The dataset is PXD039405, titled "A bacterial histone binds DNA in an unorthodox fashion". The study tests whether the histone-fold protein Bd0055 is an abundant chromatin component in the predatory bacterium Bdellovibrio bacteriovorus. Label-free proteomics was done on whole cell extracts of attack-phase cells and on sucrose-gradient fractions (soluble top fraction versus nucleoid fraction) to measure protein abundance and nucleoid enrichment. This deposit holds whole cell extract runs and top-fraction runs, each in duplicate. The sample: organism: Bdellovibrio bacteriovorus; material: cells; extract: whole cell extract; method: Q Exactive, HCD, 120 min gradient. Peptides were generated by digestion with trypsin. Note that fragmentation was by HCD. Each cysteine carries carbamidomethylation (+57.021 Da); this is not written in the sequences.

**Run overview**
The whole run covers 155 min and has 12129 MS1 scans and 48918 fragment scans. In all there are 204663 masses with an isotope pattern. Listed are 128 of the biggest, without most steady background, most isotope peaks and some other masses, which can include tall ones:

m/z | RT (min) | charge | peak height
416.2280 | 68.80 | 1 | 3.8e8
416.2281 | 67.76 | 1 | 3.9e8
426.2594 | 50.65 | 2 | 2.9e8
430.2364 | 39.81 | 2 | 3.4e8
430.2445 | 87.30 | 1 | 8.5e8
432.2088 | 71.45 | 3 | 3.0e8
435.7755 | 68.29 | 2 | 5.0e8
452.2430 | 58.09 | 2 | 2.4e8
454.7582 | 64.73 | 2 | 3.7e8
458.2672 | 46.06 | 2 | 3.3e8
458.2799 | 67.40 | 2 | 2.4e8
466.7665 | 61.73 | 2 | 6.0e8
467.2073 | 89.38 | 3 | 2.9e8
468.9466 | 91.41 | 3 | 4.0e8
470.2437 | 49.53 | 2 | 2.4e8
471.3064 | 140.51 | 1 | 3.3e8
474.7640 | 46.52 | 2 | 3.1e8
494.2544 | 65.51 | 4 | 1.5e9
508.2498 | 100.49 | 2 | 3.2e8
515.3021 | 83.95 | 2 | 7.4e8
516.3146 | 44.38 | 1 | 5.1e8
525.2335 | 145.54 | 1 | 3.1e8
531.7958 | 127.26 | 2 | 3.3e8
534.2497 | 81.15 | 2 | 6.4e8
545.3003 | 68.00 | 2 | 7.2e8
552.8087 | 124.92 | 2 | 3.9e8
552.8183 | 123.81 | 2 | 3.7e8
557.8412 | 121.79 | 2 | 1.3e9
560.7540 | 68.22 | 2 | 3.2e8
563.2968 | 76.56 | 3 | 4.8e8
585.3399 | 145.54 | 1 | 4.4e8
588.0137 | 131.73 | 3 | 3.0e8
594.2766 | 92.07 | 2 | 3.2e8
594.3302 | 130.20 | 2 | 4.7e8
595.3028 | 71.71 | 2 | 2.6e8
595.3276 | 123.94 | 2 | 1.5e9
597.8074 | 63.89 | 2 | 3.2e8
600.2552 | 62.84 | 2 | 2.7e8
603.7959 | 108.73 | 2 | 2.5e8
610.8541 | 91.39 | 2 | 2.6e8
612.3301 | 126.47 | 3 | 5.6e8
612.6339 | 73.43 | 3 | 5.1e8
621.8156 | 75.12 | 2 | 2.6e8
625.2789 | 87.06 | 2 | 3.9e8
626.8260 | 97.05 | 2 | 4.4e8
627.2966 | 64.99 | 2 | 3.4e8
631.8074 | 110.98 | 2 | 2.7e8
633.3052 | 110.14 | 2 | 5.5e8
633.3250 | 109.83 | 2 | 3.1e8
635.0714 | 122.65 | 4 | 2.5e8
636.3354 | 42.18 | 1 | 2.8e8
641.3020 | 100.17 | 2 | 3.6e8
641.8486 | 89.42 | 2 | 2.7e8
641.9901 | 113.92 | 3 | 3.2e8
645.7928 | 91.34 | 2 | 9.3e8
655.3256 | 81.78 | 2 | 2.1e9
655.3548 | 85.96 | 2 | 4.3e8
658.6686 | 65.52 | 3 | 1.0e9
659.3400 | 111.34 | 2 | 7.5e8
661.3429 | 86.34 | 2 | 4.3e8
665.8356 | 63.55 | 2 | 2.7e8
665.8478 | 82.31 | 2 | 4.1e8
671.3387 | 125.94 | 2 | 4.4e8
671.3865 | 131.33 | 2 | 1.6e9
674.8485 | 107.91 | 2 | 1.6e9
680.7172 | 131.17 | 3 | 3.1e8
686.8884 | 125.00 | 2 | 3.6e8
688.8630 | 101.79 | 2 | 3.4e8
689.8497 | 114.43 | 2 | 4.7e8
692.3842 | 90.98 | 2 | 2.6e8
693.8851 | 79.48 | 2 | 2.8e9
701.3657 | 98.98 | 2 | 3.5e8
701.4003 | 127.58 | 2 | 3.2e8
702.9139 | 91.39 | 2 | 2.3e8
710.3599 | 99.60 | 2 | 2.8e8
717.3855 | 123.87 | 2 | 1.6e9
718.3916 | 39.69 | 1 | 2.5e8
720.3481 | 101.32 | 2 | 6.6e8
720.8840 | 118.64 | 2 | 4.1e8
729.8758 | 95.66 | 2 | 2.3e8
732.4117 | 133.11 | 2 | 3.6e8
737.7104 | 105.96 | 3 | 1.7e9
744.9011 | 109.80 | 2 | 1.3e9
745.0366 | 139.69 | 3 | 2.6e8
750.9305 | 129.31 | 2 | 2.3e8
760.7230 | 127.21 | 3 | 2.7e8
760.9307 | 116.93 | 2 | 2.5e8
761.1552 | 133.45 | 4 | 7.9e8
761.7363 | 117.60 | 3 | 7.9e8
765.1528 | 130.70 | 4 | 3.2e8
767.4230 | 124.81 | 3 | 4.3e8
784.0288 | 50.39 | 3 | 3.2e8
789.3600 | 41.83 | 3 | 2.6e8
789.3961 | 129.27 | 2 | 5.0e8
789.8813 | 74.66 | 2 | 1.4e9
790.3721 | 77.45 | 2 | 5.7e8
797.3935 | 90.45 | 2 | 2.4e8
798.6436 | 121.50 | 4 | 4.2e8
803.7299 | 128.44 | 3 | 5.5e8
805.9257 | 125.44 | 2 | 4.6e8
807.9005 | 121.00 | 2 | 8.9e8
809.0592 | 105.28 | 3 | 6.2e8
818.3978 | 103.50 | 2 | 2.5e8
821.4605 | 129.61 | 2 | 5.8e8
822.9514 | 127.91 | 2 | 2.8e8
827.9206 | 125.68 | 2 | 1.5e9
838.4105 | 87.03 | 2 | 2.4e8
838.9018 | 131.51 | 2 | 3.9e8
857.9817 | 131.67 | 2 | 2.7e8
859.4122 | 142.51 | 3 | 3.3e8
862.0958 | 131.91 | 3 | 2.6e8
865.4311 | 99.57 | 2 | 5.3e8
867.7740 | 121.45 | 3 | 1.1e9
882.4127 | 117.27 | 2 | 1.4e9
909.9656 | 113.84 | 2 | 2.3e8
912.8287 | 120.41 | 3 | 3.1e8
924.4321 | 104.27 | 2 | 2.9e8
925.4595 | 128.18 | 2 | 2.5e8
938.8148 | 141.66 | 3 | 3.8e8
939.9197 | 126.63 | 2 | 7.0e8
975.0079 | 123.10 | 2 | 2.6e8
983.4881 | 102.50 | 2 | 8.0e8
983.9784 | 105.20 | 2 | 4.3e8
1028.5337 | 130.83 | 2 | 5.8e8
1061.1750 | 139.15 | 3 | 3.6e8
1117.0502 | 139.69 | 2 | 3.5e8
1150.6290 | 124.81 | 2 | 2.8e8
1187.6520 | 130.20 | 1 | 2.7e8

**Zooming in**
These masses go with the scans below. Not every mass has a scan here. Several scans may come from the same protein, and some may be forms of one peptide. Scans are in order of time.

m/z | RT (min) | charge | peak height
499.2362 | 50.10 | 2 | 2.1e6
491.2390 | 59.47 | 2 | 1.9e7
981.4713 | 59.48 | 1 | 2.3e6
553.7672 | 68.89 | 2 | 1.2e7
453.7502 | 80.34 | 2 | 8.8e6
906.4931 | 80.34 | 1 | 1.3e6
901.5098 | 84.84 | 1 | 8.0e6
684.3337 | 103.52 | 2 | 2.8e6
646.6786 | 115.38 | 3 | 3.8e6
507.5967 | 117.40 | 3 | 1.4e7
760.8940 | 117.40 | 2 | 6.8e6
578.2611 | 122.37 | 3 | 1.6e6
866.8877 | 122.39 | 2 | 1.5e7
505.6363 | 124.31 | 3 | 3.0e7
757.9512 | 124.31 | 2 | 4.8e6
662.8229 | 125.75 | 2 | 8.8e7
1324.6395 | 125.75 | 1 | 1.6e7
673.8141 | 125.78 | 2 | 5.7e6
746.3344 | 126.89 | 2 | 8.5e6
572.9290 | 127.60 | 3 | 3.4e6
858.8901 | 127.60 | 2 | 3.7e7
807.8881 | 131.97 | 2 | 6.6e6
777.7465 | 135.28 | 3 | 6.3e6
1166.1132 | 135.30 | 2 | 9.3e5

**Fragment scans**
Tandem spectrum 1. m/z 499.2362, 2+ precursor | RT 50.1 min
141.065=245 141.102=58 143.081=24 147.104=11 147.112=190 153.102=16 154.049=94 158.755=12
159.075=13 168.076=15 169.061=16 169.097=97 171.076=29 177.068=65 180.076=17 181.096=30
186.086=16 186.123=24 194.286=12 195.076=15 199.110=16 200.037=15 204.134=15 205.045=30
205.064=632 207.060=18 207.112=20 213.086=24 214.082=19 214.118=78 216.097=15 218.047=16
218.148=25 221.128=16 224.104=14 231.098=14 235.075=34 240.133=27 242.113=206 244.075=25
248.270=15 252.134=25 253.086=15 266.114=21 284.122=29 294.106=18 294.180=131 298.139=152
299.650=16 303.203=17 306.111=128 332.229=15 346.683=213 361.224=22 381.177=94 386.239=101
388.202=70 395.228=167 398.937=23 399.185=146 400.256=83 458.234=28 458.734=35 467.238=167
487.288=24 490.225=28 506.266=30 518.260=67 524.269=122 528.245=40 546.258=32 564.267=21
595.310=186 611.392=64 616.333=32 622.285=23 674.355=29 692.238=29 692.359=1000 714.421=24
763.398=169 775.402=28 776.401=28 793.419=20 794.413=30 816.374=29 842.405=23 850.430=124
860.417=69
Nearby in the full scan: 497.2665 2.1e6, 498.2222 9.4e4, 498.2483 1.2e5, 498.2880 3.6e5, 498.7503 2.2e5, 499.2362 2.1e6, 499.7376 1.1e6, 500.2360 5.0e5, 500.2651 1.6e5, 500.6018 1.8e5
Annotated peaks: 147.112 y1, 294.180 y2, 395.228 y3, 524.269 y4, 595.310 y5, 692.359 y6, 346.683 y6++, 850.430 y8, 205.064 b2, 306.111 b3, 674.355 y6-H2O, 775.402 y7-H2O, 388.202 y7-H2O++, 141.065 b2-CH4SO, 242.113 b3-CH4SO, 177.068 a2, 467.238 precursor-CH4SO++, 490.225 precursor-H2O++, 141.102 internal-PA-CO, 159.075 internal-GT, 169.097 internal-PA, 213.086 internal-ET-H2O, 231.098 internal-ET, 298.139 internal-PAE, 399.185 internal-TPAE, 546.258 internal-PAETF, 776.401 y7-H2O M+1
Sequences that fit:
#1 M(ox)GTPAETFK, high

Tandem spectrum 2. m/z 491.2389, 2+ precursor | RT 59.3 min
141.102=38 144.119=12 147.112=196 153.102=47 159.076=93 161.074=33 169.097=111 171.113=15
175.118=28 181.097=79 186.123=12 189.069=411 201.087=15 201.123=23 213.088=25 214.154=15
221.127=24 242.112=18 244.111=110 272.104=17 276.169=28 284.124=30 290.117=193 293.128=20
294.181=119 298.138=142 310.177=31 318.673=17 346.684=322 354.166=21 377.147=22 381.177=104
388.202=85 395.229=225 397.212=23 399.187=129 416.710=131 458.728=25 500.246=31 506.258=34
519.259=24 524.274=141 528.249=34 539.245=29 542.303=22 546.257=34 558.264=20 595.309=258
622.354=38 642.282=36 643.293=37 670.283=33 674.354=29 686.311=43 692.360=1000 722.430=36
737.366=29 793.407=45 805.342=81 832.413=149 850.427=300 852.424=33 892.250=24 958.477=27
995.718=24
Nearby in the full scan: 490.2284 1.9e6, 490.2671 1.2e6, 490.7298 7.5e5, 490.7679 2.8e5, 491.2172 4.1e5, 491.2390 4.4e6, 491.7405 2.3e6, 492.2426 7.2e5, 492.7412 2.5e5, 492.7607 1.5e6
Against scan 1, this peptide measures about 15.99 Da lighter. Shared peaks include that scan's y1, y2, y3, y4, y5, y6, y6++ and y8. Shifted by that mass: scan 1's b2 to 189.069, b3 to 290.117.
Annotated peaks: 147.112 y1, 294.181 y2, 395.229 y3, 524.274 y4, 595.309 y5, 692.360 y6, 346.684 y6++, 793.407 y7, 397.212 y7++, 850.427 y8, 189.069 b2, 290.117 b3, 276.169 y2-H2O, 506.258 y4-H2O, 674.354 y6-H2O, 388.202 y7-H2O++, 832.413 y8-H2O, 416.710 y8-H2O++, 272.104 b3-H2O, 670.283 b7-H2O, 161.074 a2, 141.102 internal-PA-CO, 159.076 internal-GT, 169.097 internal-PA, 201.087 internal-AE, 298.138 internal-PAE, 399.187 internal-TPAE, 546.257 internal-PAETF
Sequences that fit:
#1 MGTPAETFK, high

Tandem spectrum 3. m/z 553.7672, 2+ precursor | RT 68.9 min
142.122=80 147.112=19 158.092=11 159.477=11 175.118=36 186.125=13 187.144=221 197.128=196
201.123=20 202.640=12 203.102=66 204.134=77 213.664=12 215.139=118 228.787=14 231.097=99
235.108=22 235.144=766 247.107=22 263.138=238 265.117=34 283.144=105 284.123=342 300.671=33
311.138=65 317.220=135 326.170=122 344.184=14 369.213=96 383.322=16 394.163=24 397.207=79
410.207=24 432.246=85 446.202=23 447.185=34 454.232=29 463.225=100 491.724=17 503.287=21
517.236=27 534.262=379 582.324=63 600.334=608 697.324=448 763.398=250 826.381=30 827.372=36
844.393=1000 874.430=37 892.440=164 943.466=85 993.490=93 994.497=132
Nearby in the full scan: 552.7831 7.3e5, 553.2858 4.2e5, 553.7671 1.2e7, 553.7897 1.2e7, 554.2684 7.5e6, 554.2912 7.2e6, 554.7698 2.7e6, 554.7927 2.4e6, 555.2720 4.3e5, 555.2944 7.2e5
Annotated peaks: 175.118 y1, 463.225 y4, 534.262 y5, 697.324 y6, 844.393 y7, 943.466 y8, 263.138 b2, 410.207 b3, 158.092 y1-NH3, 446.202 y4-NH3, 517.236 y5-NH3, 826.381 y7-H2O, 827.372 b7-H2O, 235.144 a2, 235.108 internal-YA, 283.144 internal-FY-CO, 311.138 internal-FY
Sequences that fit:
#1 YVFYANSSR, high
Probably mixed in: ITEYPADIGK [z=2] - 147.112 y1, 204.134 y2, 215.139 b2, 317.220 y3, 432.246 y4, 600.334 y6, 763.398 y7, 892.440 y8, 993.490 y9

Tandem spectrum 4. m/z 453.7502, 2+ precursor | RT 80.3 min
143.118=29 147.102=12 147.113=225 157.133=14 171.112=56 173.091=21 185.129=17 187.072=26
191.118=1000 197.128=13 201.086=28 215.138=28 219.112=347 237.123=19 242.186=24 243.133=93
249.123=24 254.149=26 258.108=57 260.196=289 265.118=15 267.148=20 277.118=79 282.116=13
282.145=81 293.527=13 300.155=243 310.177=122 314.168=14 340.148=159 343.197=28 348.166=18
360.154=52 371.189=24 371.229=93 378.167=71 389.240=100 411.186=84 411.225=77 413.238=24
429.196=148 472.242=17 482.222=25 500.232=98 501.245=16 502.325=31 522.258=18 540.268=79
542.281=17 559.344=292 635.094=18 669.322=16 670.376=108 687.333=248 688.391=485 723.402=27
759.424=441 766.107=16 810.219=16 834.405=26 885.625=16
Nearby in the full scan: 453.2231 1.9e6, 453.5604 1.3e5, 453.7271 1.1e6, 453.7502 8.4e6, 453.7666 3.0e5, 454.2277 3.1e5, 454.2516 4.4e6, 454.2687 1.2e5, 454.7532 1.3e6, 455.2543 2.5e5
Annotated peaks: 147.113 y1, 260.196 y2, 389.240 y3, 502.325 y4, 559.344 y5, 688.391 y6, 759.424 y7, 219.112 b2, 242.186 y2-H2O, 371.229 y3-H2O, 670.376 y6-H2O, 191.118 a2, 143.118 internal-GL-CO, 171.112 internal-GL, 173.091 internal-AE-CO, 187.072 internal-EG, 201.086 internal-AE, 215.138 internal-LE-CO, 243.133 internal-LE, 258.108 internal-AEG, 282.145 internal-EGL-H2O, 300.155 internal-EGL, 371.189 internal-AEGL, 413.238 internal-GLEI, 429.196 internal-EGLE
Sequences that fit:
#1 FAEGLEIK, high
Probably mixed in: AFFETYK [z=2] - 310.177 y2, 411.225 y3, 540.268 y4, 687.333 y5, 834.405 y6

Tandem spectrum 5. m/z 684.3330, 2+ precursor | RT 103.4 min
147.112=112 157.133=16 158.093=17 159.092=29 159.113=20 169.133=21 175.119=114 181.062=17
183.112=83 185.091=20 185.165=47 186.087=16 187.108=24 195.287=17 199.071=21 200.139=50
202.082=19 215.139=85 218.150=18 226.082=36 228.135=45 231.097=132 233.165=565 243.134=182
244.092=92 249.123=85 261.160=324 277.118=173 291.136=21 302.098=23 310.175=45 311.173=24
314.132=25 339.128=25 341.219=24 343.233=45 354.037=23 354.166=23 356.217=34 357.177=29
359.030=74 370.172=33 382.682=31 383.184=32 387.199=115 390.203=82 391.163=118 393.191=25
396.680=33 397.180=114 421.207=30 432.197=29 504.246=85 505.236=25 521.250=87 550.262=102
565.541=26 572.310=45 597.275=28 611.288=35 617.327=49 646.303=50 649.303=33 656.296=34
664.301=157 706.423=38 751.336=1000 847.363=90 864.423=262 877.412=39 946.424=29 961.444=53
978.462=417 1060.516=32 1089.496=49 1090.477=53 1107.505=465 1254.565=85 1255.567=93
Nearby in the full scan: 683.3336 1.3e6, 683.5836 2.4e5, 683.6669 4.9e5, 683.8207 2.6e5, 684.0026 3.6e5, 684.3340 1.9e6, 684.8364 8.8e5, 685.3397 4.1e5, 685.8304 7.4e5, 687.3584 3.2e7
Annotated peaks: 231.097 y2, 387.199 y3, 550.262 y4, 664.301 y5, 751.336 y6, 864.423 y7, 978.462 y8, 1107.505 y9, 1254.565 y10, 261.160 b2, 390.203 b3, 504.246 b4, 617.327 b5, 370.172 y3-NH3, 646.303 y5-H2O, 961.444 y8-NH3, 1089.496 y9-H2O, 1090.477 y9-NH3, 233.165 a2, 200.139 internal-NI-CO, 202.082 internal-SN, 226.082 internal-EN-H2O, 228.135 internal-NI, 244.092 internal-EN, 249.123 internal-FE-CO, 277.118 internal-FE, 357.177 internal-ENI, 391.163 internal-FEN, 1255.567 y10 M+1
Sequences that fit:
#1 LFENISNYRPD, high

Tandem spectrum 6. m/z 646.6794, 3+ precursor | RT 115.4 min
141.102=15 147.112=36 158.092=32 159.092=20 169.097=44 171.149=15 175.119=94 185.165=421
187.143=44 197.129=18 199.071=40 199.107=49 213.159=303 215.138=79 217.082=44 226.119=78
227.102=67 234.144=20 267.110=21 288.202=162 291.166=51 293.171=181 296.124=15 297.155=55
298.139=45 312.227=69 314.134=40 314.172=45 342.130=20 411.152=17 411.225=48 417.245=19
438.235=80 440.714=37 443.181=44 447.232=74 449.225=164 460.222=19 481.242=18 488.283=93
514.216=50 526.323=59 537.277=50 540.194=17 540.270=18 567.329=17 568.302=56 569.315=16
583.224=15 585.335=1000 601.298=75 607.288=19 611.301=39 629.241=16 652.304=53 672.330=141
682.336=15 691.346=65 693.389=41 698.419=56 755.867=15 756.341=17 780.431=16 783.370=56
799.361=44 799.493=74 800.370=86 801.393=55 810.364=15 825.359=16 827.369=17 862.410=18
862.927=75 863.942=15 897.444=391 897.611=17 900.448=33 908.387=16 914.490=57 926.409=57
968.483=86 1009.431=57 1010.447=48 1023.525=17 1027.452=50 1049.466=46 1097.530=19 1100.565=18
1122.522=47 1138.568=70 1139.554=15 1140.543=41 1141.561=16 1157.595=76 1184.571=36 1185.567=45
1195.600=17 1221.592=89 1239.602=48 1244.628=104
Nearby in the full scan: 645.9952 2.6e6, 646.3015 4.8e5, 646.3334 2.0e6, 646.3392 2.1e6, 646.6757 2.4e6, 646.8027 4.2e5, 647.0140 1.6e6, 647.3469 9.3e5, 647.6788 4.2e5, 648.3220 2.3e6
Annotated peaks: 175.119 y1, 288.202 y2, 417.245 y3, 488.283 y4, 585.335 y5, 293.171 y5++, 698.419 y6, 914.490 y8, 1100.565 y9, 1157.595 y10, 1244.628 y11, 691.346 y12++, 755.867 y13++, 862.927 y15++, 213.159 b2, 693.389 b6, 780.431 b7, 1023.525 b9, 1239.602 b11, 158.092 y1-NH3, 567.329 y5-H2O, 682.336 y12-H2O++, 1221.592 b11-H2O, 611.301 b11-H2O++, 185.165 a2, 141.102 internal-PA-CO, 169.097 internal-PA, 187.143 internal-LT-CO, 197.129 internal-LT-H2O, 199.071 internal-DT-H2O, 215.138 internal-LT, 217.082 internal-DT, 267.110 internal-EH, 298.139 internal-PAE, 314.172 internal-AEI, 411.225 internal-LPAE, 481.242 internal-TLEH, 159.092 W immonium
Sequences that fit:
#1 VLTLEHSGWDTLPAEIR as its M+1 isotope, high

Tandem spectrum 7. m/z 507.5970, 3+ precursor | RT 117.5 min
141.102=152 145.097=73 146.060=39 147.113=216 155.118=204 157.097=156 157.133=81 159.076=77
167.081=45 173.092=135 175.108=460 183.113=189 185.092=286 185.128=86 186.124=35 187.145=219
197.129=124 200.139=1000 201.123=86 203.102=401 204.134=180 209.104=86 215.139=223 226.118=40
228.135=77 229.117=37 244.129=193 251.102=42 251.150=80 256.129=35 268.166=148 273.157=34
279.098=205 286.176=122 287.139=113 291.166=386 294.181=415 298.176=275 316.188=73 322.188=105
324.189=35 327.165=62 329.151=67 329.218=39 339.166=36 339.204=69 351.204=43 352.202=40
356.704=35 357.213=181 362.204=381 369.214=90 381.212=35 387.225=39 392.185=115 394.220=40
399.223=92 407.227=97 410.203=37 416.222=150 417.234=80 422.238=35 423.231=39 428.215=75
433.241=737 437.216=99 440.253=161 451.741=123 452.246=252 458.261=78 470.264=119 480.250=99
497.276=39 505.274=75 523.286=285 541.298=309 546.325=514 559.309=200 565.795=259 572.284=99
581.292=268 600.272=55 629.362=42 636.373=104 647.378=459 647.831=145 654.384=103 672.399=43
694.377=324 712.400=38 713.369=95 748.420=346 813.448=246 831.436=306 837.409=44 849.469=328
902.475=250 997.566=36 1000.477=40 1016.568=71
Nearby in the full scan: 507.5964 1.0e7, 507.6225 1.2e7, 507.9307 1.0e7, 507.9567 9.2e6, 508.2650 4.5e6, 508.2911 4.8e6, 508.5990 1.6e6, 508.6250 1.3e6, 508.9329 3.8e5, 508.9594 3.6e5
Annotated peaks: 147.113 y1, 294.181 y2, 480.250 y4, 581.292 y5, 694.377 y6, 831.436 y7, 416.222 y7++, 902.475 y8, 451.741 y8++, 565.795 y10++, 228.135 b2, 200.139 a2, 322.188 internal-IAH, 392.185 internal-IYD, 437.216 internal-DIAH
Sequences that fit:
#1 NIYDIAHLTGEFK, high
Probably mixed in: TTLTAAITTTLAASGK [z=3] - 203.102 b2, 204.134 y2, 291.166 y3, 316.188 b3, 362.204 y4, 417.234 b4, 433.241 y5, 546.325 y6, 559.309 b6, 647.378 y7, 748.420 y8, 849.469 y9

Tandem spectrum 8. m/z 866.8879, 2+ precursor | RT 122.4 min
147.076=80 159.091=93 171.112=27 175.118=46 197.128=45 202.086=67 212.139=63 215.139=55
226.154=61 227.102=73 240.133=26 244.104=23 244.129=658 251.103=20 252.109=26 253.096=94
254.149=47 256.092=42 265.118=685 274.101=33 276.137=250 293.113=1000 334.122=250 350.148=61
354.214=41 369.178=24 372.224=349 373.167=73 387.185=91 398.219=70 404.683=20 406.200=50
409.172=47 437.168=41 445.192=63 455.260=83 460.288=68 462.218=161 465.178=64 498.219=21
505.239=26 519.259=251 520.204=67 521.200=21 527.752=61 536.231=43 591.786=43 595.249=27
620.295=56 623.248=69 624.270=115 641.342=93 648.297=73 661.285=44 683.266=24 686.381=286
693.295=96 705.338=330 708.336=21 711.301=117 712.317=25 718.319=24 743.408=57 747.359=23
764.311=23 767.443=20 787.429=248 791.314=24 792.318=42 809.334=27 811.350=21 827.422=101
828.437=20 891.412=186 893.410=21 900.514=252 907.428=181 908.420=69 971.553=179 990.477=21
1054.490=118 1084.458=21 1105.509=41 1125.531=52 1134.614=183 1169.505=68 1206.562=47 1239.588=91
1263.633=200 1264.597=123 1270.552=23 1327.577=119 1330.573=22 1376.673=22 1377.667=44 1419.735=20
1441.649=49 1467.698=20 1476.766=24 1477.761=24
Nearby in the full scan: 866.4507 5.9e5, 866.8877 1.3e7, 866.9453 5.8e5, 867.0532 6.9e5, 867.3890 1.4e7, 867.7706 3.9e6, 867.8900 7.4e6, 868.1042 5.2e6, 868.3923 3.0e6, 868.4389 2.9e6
Annotated peaks: 147.076 y1, 244.129 y2, 372.224 y3, 519.259 y4, 705.338 y5, 891.412 y6, 1054.490 y7, 1169.505 y8, 1270.552 y9, 1327.577 y10, 293.113 b2, 406.200 b3, 227.102 y2-NH3, 354.214 y3-H2O, 455.260 y4-CH4SO, 641.342 y5-CH4SO, 827.422 y6-CH4SO, 990.477 y7-CH4SO, 1105.509 y8-CH4SO, 1206.562 y9-CH4SO, 712.317 y11-NH3++, 661.285 b6-H2O, 265.118 a2, 171.112 internal-IG, 226.154 internal-KP, 256.092 internal-GTD-H2O, 274.101 internal-GTD, 276.137 internal-M(ox)K, 334.122 internal-WM(ox), 350.148 internal-YW, 373.167 internal-WW, 387.185 internal-IGTD, 437.168 internal-GTDY, 462.218 internal-WM(ox)K, 465.178 internal-DYW, 520.204 internal-WWM(ox), 536.231 internal-YWW, 648.297 internal-WWM(ox)K, 683.266 internal-YWWM(ox), 159.091 W immonium
Sequences that fit:
#1 YEIGTDYWWM(ox)KPQ, high
Probably mixed in: NHDTGVSPVFAGGVEYAITPEIATR [z=3] - 175.118 y1, 252.109 b2, 460.288 y4, 624.270 b6, 686.381 y6, 711.301 b7, 787.429 y7, 900.514 y8, 907.428 b9, 971.553 y9, 1125.531 b11, 1134.614 y10, 1476.766 y14

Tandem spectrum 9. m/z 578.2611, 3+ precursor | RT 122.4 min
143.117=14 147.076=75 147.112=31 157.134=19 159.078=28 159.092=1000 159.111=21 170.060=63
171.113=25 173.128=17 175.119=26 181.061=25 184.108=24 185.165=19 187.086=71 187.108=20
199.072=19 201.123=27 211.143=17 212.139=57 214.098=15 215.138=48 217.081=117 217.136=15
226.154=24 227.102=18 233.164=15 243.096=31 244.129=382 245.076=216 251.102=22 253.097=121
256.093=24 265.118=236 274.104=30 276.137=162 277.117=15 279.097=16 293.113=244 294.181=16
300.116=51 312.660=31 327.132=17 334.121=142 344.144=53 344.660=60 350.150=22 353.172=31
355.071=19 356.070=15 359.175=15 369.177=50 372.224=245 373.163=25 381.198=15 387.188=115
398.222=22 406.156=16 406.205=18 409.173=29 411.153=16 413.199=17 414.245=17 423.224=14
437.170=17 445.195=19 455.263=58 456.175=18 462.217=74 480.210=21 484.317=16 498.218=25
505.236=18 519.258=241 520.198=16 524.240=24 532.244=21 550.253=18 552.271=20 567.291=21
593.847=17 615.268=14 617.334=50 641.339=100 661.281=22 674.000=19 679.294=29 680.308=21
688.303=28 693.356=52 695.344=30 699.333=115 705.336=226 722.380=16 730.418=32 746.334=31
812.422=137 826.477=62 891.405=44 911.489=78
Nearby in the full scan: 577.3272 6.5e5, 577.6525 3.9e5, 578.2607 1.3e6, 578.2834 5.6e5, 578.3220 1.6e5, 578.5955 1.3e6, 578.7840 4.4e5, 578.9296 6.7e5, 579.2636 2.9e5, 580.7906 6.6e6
Same neutral mass as scan 8, in a different charge state and at about the same time. Shared peaks include that scan's b2, y1, y2, y3, y4 and y5.
Annotated peaks: 147.076 y1, 244.129 y2, 372.224 y3, 519.258 y4, 705.336 y5, 353.172 y5++, 293.113 b2, 679.294 b6, 227.102 y2-NH3, 455.263 y4-CH4SO, 641.339 y5-CH4SO, 344.660 y5-NH3++, 661.281 b6-H2O, 265.118 a2, 143.117 internal-IG-CO, 159.078 internal-GT, 171.113 internal-IG, 199.072 internal-TD-H2O, 217.081 internal-TD, 226.154 internal-KP, 251.102 internal-DY-CO, 256.093 internal-GTD-H2O, 274.104 internal-GTD, 276.137 internal-M(ox)K, 279.097 internal-DY, 334.121 internal-WM(ox), 350.150 internal-YW, 373.163 internal-WW, 387.188 internal-IGTD, 462.217 internal-WM(ox)K, 520.198 internal-WWM(ox), 159.092 W immonium
Sequences that fit:
#1 YEIGTDYWWM(ox)KPQ, high

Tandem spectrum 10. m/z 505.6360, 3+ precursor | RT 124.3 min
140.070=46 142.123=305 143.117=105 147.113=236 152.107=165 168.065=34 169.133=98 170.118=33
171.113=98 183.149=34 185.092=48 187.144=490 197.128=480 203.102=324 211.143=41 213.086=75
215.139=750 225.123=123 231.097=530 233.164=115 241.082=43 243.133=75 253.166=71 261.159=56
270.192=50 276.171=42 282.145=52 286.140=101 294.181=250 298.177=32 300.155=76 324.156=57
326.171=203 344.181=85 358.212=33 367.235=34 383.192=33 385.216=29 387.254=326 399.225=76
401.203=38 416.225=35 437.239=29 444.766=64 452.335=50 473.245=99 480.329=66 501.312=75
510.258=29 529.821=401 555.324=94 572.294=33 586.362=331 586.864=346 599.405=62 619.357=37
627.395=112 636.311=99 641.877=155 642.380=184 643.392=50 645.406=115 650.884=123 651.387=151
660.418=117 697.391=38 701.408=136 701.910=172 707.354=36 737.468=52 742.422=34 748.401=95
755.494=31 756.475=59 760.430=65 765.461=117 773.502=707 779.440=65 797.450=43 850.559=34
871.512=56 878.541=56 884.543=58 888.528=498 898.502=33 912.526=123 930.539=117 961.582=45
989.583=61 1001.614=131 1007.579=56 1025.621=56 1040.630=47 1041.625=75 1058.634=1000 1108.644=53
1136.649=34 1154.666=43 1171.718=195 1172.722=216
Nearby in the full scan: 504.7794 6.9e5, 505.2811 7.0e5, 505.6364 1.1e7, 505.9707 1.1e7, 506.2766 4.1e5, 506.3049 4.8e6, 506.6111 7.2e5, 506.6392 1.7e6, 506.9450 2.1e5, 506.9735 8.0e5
Annotated peaks: 147.113 y1, 294.181 y2, 660.418 y5, 773.502 y6, 387.254 y6++, 888.528 y7, 444.766 y7++, 1001.614 y8, 501.312 y8++, 1058.634 y9, 529.821 y9++, 1171.718 y10, 586.362 y10++, 650.884 y11++, 701.408 y12++, 215.139 b2, 344.181 b3, 1108.644 b10, 276.171 y2-H2O, 643.392 y5-NH3, 756.475 y6-NH3, 1040.630 y9-H2O, 641.877 y11-H2O++, 197.128 b2-H2O, 326.171 b3-H2O, 187.144 a2, 143.117 internal-IG-CO, 171.113 internal-IG, 183.149 internal-PL-CO, 203.102 internal-TE-CO, 211.143 internal-PL, 213.086 internal-TE-H2O, 225.123 internal-EI-H2O, 231.097 internal-TE, 233.164 internal-LF-CO, 243.133 internal-EI, 261.159 internal-LF, 270.192 internal-LR, 282.145 internal-EIG-H2O, 286.140 internal-GLD, 300.155 internal-EIG, 358.212 internal-PLF, 385.216 internal-DLR, 399.225 internal-IGLD, 401.203 internal-TEIG, 480.329 internal-LRPL, 586.864 y10++ M+1, 642.380 y11-H2O++ M+1, 651.387 y11++ M+1, 701.910 y12++ M+1, 1172.722 y10 M+1
Sequences that fit:
#1 LTEIGLDLRPLFK, high

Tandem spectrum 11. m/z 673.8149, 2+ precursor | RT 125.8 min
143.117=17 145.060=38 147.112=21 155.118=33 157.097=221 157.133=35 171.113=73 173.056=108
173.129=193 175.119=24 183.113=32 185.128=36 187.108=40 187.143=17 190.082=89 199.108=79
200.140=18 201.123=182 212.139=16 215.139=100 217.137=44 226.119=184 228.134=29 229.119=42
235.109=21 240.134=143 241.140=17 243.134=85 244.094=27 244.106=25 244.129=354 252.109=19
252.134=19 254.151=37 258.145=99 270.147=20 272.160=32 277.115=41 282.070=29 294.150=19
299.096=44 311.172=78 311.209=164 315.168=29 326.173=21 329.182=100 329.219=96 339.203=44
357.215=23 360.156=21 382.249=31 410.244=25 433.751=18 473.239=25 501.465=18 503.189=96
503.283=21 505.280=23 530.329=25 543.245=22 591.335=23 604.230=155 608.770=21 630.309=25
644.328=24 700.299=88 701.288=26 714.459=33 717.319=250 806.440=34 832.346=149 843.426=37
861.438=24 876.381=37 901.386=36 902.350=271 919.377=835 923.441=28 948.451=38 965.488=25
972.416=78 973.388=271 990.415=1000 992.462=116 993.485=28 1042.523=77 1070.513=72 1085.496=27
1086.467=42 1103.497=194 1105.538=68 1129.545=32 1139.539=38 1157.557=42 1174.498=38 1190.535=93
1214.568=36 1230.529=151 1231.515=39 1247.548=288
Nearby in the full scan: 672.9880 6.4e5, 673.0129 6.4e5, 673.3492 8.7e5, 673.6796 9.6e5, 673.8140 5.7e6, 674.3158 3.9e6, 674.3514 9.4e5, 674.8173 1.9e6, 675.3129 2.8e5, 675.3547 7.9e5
Annotated peaks: -
Sequences that fit: unidentified

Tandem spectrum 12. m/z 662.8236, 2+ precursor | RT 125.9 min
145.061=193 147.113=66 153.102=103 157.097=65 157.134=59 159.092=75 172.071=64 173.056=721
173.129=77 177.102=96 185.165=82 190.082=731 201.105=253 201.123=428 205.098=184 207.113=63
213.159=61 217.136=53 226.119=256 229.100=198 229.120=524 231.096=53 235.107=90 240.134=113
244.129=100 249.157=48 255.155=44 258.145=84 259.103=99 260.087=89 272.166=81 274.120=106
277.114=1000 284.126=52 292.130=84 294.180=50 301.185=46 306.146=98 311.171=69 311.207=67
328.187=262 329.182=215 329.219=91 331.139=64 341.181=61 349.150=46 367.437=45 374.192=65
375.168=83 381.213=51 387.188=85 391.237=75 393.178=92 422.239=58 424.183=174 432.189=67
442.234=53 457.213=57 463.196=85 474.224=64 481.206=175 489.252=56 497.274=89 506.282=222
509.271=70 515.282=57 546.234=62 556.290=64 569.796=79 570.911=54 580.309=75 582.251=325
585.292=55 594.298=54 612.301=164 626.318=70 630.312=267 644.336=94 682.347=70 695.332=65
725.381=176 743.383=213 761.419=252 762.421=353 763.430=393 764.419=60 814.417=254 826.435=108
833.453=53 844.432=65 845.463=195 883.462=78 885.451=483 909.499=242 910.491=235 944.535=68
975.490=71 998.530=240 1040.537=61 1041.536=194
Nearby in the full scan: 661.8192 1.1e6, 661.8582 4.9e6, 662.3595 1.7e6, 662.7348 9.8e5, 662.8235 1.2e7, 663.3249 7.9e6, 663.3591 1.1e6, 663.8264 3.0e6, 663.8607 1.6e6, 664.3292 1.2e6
Annotated peaks: 190.082 y2, 277.114 y3, 424.183 y4, 481.206 y5, 582.251 y6, 695.332 y7, 157.097 b2, 244.129 b3, 515.282 b6, 630.312 b7, 743.383 b8, 844.432 b9, 172.071 y2-H2O, 173.056 y2-NH3, 259.103 y3-H2O, 260.087 y3-NH3, 463.196 y5-H2O, 226.119 b3-H2O, 497.274 b6-H2O, 612.301 b7-H2O, 725.381 b8-H2O, 826.435 b9-H2O, 883.462 b10-H2O, 240.134 internal-GSL-H2O, 258.145 internal-GSL, 274.120 internal-GFS-H2O, 292.130 internal-GFS, 306.146 internal-TGF, 329.182 internal-GSLA, 349.150 internal-GFSG, 387.188 internal-LASD, 393.178 internal-TGFS
Sequences that fit:
#1 VGSLASDITGFSGN, high

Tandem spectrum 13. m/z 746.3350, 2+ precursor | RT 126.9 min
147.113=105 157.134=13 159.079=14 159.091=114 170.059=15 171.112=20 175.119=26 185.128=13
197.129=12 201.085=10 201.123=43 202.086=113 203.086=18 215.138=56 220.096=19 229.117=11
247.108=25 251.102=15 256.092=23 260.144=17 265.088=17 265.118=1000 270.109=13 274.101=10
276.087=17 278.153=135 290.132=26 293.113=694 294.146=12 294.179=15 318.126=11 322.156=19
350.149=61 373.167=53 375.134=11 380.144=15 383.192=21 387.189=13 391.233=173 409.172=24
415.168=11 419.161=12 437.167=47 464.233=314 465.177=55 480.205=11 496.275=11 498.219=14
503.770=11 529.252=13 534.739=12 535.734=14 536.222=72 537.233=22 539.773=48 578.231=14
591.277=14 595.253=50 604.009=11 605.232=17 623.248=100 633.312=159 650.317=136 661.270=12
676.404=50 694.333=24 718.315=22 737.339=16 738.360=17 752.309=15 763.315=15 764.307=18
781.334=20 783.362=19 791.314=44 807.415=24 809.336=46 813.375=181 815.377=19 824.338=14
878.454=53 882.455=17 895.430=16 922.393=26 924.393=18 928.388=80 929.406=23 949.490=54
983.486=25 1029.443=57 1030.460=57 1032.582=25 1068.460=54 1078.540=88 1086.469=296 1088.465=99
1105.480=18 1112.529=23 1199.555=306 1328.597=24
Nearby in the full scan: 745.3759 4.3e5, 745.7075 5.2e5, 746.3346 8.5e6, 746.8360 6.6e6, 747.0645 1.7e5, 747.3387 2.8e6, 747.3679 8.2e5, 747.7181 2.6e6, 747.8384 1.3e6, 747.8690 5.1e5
Against scan 8, this peptide measures about 241.11 Da lighter. Recurring here: that scan's b2. Moved by the same mass: scan 8's y4 to 278.153 (y2 here), y5 to 464.233 (y3 here), y6 to 650.317 (y4 here), y7 to 813.375 (y5 here), y9 to 1029.443 (y7 here).
Annotated peaks: 147.113 y1, 278.153 y2, 464.233 y3, 650.317 y4, 813.375 y5, 1029.443 y7, 1086.469 y8, 1199.555 y9, 1328.597 y10, 293.113 b2, 260.144 y2-H2O, 1068.460 y8-H2O, 534.739 y8-H2O++, 591.277 y9-H2O++, 265.118 a2, 171.112 internal-IG, 256.092 internal-GTD-H2O, 274.101 internal-GTD, 290.132 internal-WM-CO, 318.126 internal-WM, 322.156 internal-YW-CO, 350.149 internal-YW, 373.167 internal-WW, 380.144 internal-TDY, 387.189 internal-IGTD, 437.167 internal-GTDY, 465.177 internal-DYW, 159.091 W immonium
Sequences that fit:
#1 YEIGTDYWWMK, high

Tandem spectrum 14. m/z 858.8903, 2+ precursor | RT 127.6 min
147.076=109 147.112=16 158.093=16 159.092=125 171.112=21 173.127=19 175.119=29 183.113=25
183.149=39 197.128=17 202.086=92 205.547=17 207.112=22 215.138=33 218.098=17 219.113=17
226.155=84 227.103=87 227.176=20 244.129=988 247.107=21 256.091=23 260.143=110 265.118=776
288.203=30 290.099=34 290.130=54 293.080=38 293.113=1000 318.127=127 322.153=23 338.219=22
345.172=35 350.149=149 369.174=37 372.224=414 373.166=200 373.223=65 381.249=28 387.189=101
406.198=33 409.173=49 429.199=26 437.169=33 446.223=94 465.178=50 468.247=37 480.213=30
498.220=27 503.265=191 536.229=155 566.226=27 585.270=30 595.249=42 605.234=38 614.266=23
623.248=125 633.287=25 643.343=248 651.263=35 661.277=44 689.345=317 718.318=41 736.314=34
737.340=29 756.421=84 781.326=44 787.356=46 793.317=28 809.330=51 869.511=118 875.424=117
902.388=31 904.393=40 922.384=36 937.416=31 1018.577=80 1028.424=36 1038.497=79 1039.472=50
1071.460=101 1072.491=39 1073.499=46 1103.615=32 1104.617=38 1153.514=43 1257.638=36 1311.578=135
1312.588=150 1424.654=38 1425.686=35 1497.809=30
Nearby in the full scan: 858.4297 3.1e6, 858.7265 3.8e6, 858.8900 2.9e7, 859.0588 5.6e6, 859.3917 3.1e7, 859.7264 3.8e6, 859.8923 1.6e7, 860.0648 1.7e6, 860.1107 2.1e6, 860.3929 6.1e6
Relative to scan 8, the neutral mass is about 16.00 Da lighter. Shared peaks include scan 8's b2, b3, y1, y2 and y3. Shifted by that mass: scan 8's y4 to 503.265, y5 to 689.345, y6 to 875.424, y7 to 1038.497, y8 to 1153.514.
Annotated peaks: 147.076 y1, 244.129 y2, 372.224 y3, 503.265 y4, 689.345 y5, 875.424 y6, 1038.497 y7, 1153.514 y8, 1311.578 y10, 1424.654 y11, 293.113 b2, 406.198 b3, 227.103 y2-NH3, 661.277 b6-H2O, 265.118 a2, 171.112 internal-IG, 226.155 internal-KP, 260.143 internal-MK, 290.130 internal-WM-CO, 318.127 internal-WM, 322.153 internal-YW-CO, 345.172 internal-WW-CO, 350.149 internal-YW, 373.166 internal-WW, 387.189 internal-IGTD, 437.169 internal-GTDY, 446.223 internal-WMK, 465.178 internal-DYW, 536.229 internal-YWW, 566.226 internal-TDYW, 159.092 W immonium, 1312.588 y10 M+1
Sequences that fit:
#1 YEIGTDYWWMKPQ, high

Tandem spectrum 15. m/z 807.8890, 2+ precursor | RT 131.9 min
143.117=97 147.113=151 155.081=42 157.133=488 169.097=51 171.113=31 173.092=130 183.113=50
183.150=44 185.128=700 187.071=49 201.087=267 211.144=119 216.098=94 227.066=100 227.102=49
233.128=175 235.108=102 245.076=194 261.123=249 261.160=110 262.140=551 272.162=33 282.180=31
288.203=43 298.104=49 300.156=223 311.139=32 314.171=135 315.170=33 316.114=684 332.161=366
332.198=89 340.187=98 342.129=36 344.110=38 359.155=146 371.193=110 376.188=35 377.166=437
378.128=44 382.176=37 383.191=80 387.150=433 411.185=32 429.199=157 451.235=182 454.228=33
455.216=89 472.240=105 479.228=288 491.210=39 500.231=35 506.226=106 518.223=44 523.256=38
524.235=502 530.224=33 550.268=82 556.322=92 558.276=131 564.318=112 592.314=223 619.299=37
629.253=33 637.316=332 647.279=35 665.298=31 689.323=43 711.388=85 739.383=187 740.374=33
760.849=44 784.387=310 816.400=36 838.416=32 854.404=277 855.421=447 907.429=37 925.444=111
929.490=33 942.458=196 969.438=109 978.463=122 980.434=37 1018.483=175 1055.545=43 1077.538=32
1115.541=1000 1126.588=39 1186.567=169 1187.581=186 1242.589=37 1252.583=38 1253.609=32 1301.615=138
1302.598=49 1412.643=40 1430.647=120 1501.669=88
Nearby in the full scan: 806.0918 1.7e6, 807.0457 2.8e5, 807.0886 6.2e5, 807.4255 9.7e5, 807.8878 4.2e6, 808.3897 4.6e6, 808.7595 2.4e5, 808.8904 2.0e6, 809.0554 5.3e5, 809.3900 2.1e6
Annotated peaks: 147.113 y1, 262.140 y2, 377.166 y3, 524.235 y4, 637.316 y5, 784.387 y6, 855.421 y7, 1018.483 y8, 1115.541 y9, 558.276 y9++, 1186.567 y10, 1301.615 y11, 1430.647 y12, 1501.669 y13, 185.128 b2, 314.171 b3, 429.199 b4, 500.231 b5, 978.463 b9, 359.155 y3-H2O, 506.226 y4-H2O, 619.299 y5-H2O, 1412.643 y12-H2O, 411.185 b4-H2O, 157.133 a2, 472.240 a5, 169.097 internal-AP, 173.092 internal-AE-CO, 187.071 internal-DA, 201.087 internal-AE, 227.066 internal-ED-H2O, 233.128 internal-PY-CO, 235.108 internal-YA, 245.076 internal-ED, 261.123 internal-PY, 261.160 internal-FL, 298.104 internal-AED-H2O, 316.114 internal-AED, 332.161 internal-APY, 332.198 internal-AFL, 376.188 internal-LFN(deam), 378.128 internal-FN(deam)D, 382.176 internal-YAF, 387.150 internal-AEDA, 479.228 internal-PYAF, 491.210 internal-LFN(deam)D, 523.256 internal-FLFN(deam), 592.314 internal-PYAFL, 739.383 internal-PYAFLF
Sequences that fit:
#1 IAEDAPYAFLFN(deam)DK, high

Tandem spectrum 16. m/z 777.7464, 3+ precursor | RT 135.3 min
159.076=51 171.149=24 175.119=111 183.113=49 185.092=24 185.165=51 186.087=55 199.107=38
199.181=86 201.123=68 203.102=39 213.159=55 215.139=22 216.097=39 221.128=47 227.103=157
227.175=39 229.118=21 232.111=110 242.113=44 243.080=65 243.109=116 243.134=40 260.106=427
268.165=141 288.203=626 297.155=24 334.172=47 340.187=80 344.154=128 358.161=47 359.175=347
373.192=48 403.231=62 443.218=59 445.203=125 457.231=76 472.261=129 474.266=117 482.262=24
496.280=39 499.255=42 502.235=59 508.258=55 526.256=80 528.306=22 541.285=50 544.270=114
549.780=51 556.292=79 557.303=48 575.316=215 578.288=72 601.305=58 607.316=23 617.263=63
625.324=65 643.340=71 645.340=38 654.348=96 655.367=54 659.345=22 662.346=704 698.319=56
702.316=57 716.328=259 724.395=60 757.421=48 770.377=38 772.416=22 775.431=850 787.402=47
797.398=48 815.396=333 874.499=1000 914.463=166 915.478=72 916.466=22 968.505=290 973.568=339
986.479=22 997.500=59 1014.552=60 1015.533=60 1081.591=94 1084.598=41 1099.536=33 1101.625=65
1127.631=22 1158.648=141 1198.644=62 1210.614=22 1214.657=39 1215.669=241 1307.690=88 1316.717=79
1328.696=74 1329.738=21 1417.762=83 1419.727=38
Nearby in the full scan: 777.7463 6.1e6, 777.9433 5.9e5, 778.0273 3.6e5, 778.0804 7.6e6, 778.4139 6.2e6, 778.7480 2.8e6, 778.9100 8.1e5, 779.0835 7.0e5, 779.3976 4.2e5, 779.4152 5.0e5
Annotated peaks: 175.119 y1, 288.203 y2, 403.231 y3, 474.266 y4, 575.316 y5, 662.346 y6, 775.431 y7, 874.499 y8, 973.568 y9, 1101.625 y10, 1158.648 y11, 1215.669 y12, 1316.717 y13, 1417.762 y14, 260.106 b2, 359.175 b3, 472.261 b4, 601.305 b5, 716.328 b6, 815.396 b7, 914.463 b8, 557.303 y5-H2O, 757.421 y7-H2O, 1084.598 y10-NH3, 1198.644 y12-NH3, 698.319 b6-H2O, 997.500 b9-H2O, 232.111 a2, 787.402 a7, 159.076 internal-TG, 183.113 internal-VT-H2O, 185.092 internal-TT-H2O, 185.165 internal-VI-CO, 186.087 internal-GQ, 201.123 internal-VT, 203.102 internal-TT, 213.159 internal-VI, 215.139 internal-IE-CO, 216.097 internal-TGG, 229.118 internal-DL, 243.109 internal-GGQ, 243.134 internal-IE, 344.154 internal-TGGQ, 358.161 internal-IED, 373.192 internal-CVI, 457.231 internal-VIED, 502.235 internal-CVIE
Sequences that fit:
#1 VCVIEDVVTTGGQVVLSTADLR, high

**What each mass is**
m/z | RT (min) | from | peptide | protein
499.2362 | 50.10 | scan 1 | M(ox)GTPAETFK | dppA
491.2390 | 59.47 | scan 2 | MGTPAETFK | dppA
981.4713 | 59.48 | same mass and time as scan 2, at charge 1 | MGTPAETFK | dppA
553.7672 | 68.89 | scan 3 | YVFYANSSR | dppA
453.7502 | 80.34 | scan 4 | FAEGLEIK | pyrE
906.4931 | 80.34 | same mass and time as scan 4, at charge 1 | FAEGLEIK | pyrE
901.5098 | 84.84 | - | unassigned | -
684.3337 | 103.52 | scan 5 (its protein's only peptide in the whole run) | LFENISNYRPD | Elongation factor G-binding protein C-terminal treble-clef zinc-finger domain-containing protein (Q6MH80) (rests on one peptide)
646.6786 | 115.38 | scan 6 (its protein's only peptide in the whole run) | VLTLEHSGWDTLPAEIR as its M+1 isotope | Activator of Hsp90 ATPase homologue 1/2-like C-terminal domain-containing protein (Q6MM60) (rests on one peptide)
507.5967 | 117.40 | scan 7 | NIYDIAHLTGEFK | pyrE
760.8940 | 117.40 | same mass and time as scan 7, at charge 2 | NIYDIAHLTGEFK | pyrE
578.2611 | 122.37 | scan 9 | YEIGTDYWWM(ox)KPQ | dppA
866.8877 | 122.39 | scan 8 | YEIGTDYWWM(ox)KPQ | dppA
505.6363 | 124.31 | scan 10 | LTEIGLDLRPLFK | pyrE
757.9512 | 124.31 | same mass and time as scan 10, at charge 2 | LTEIGLDLRPLFK | pyrE
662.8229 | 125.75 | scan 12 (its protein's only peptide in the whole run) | VGSLASDITGFSGN | Putative Flagellin Flp1-like domain-containing protein (Q6MRG6) (rests on one peptide)
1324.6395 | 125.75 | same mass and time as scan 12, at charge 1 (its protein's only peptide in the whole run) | VGSLASDITGFSGN | Putative Flagellin Flp1-like domain-containing protein (Q6MRG6) (rests on one peptide)
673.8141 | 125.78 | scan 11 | unassigned | -
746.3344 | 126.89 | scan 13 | YEIGTDYWWMK | dppA
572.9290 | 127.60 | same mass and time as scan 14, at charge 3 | YEIGTDYWWMKPQ | dppA
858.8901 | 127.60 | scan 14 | YEIGTDYWWMKPQ | dppA
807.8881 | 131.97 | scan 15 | IAEDAPYAFLFN(deam)DK | dppA
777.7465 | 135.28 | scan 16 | VCVIEDVVTTGGQVVLSTADLR | pyrE
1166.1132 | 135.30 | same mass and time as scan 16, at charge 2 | VCVIEDVVTTGGQVVLSTADLR | pyrE

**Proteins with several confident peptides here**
- Scans 1, 2, 3, 8, 9, 13, 14 and 15: 5 peptides of ABC-type Dipeptide transport protein, periplasmic (dppA, Q6MQU9). These scans cover residues 496-540 of its 540 residues.
- Scans 4, 7, 10 and 16: 4 peptides of Orotate phosphoribosyltransferase (pyrE, Q6MP84). These scans cover residues 17-29, 107-114, 118-139 and 163-175 of its 179 residues.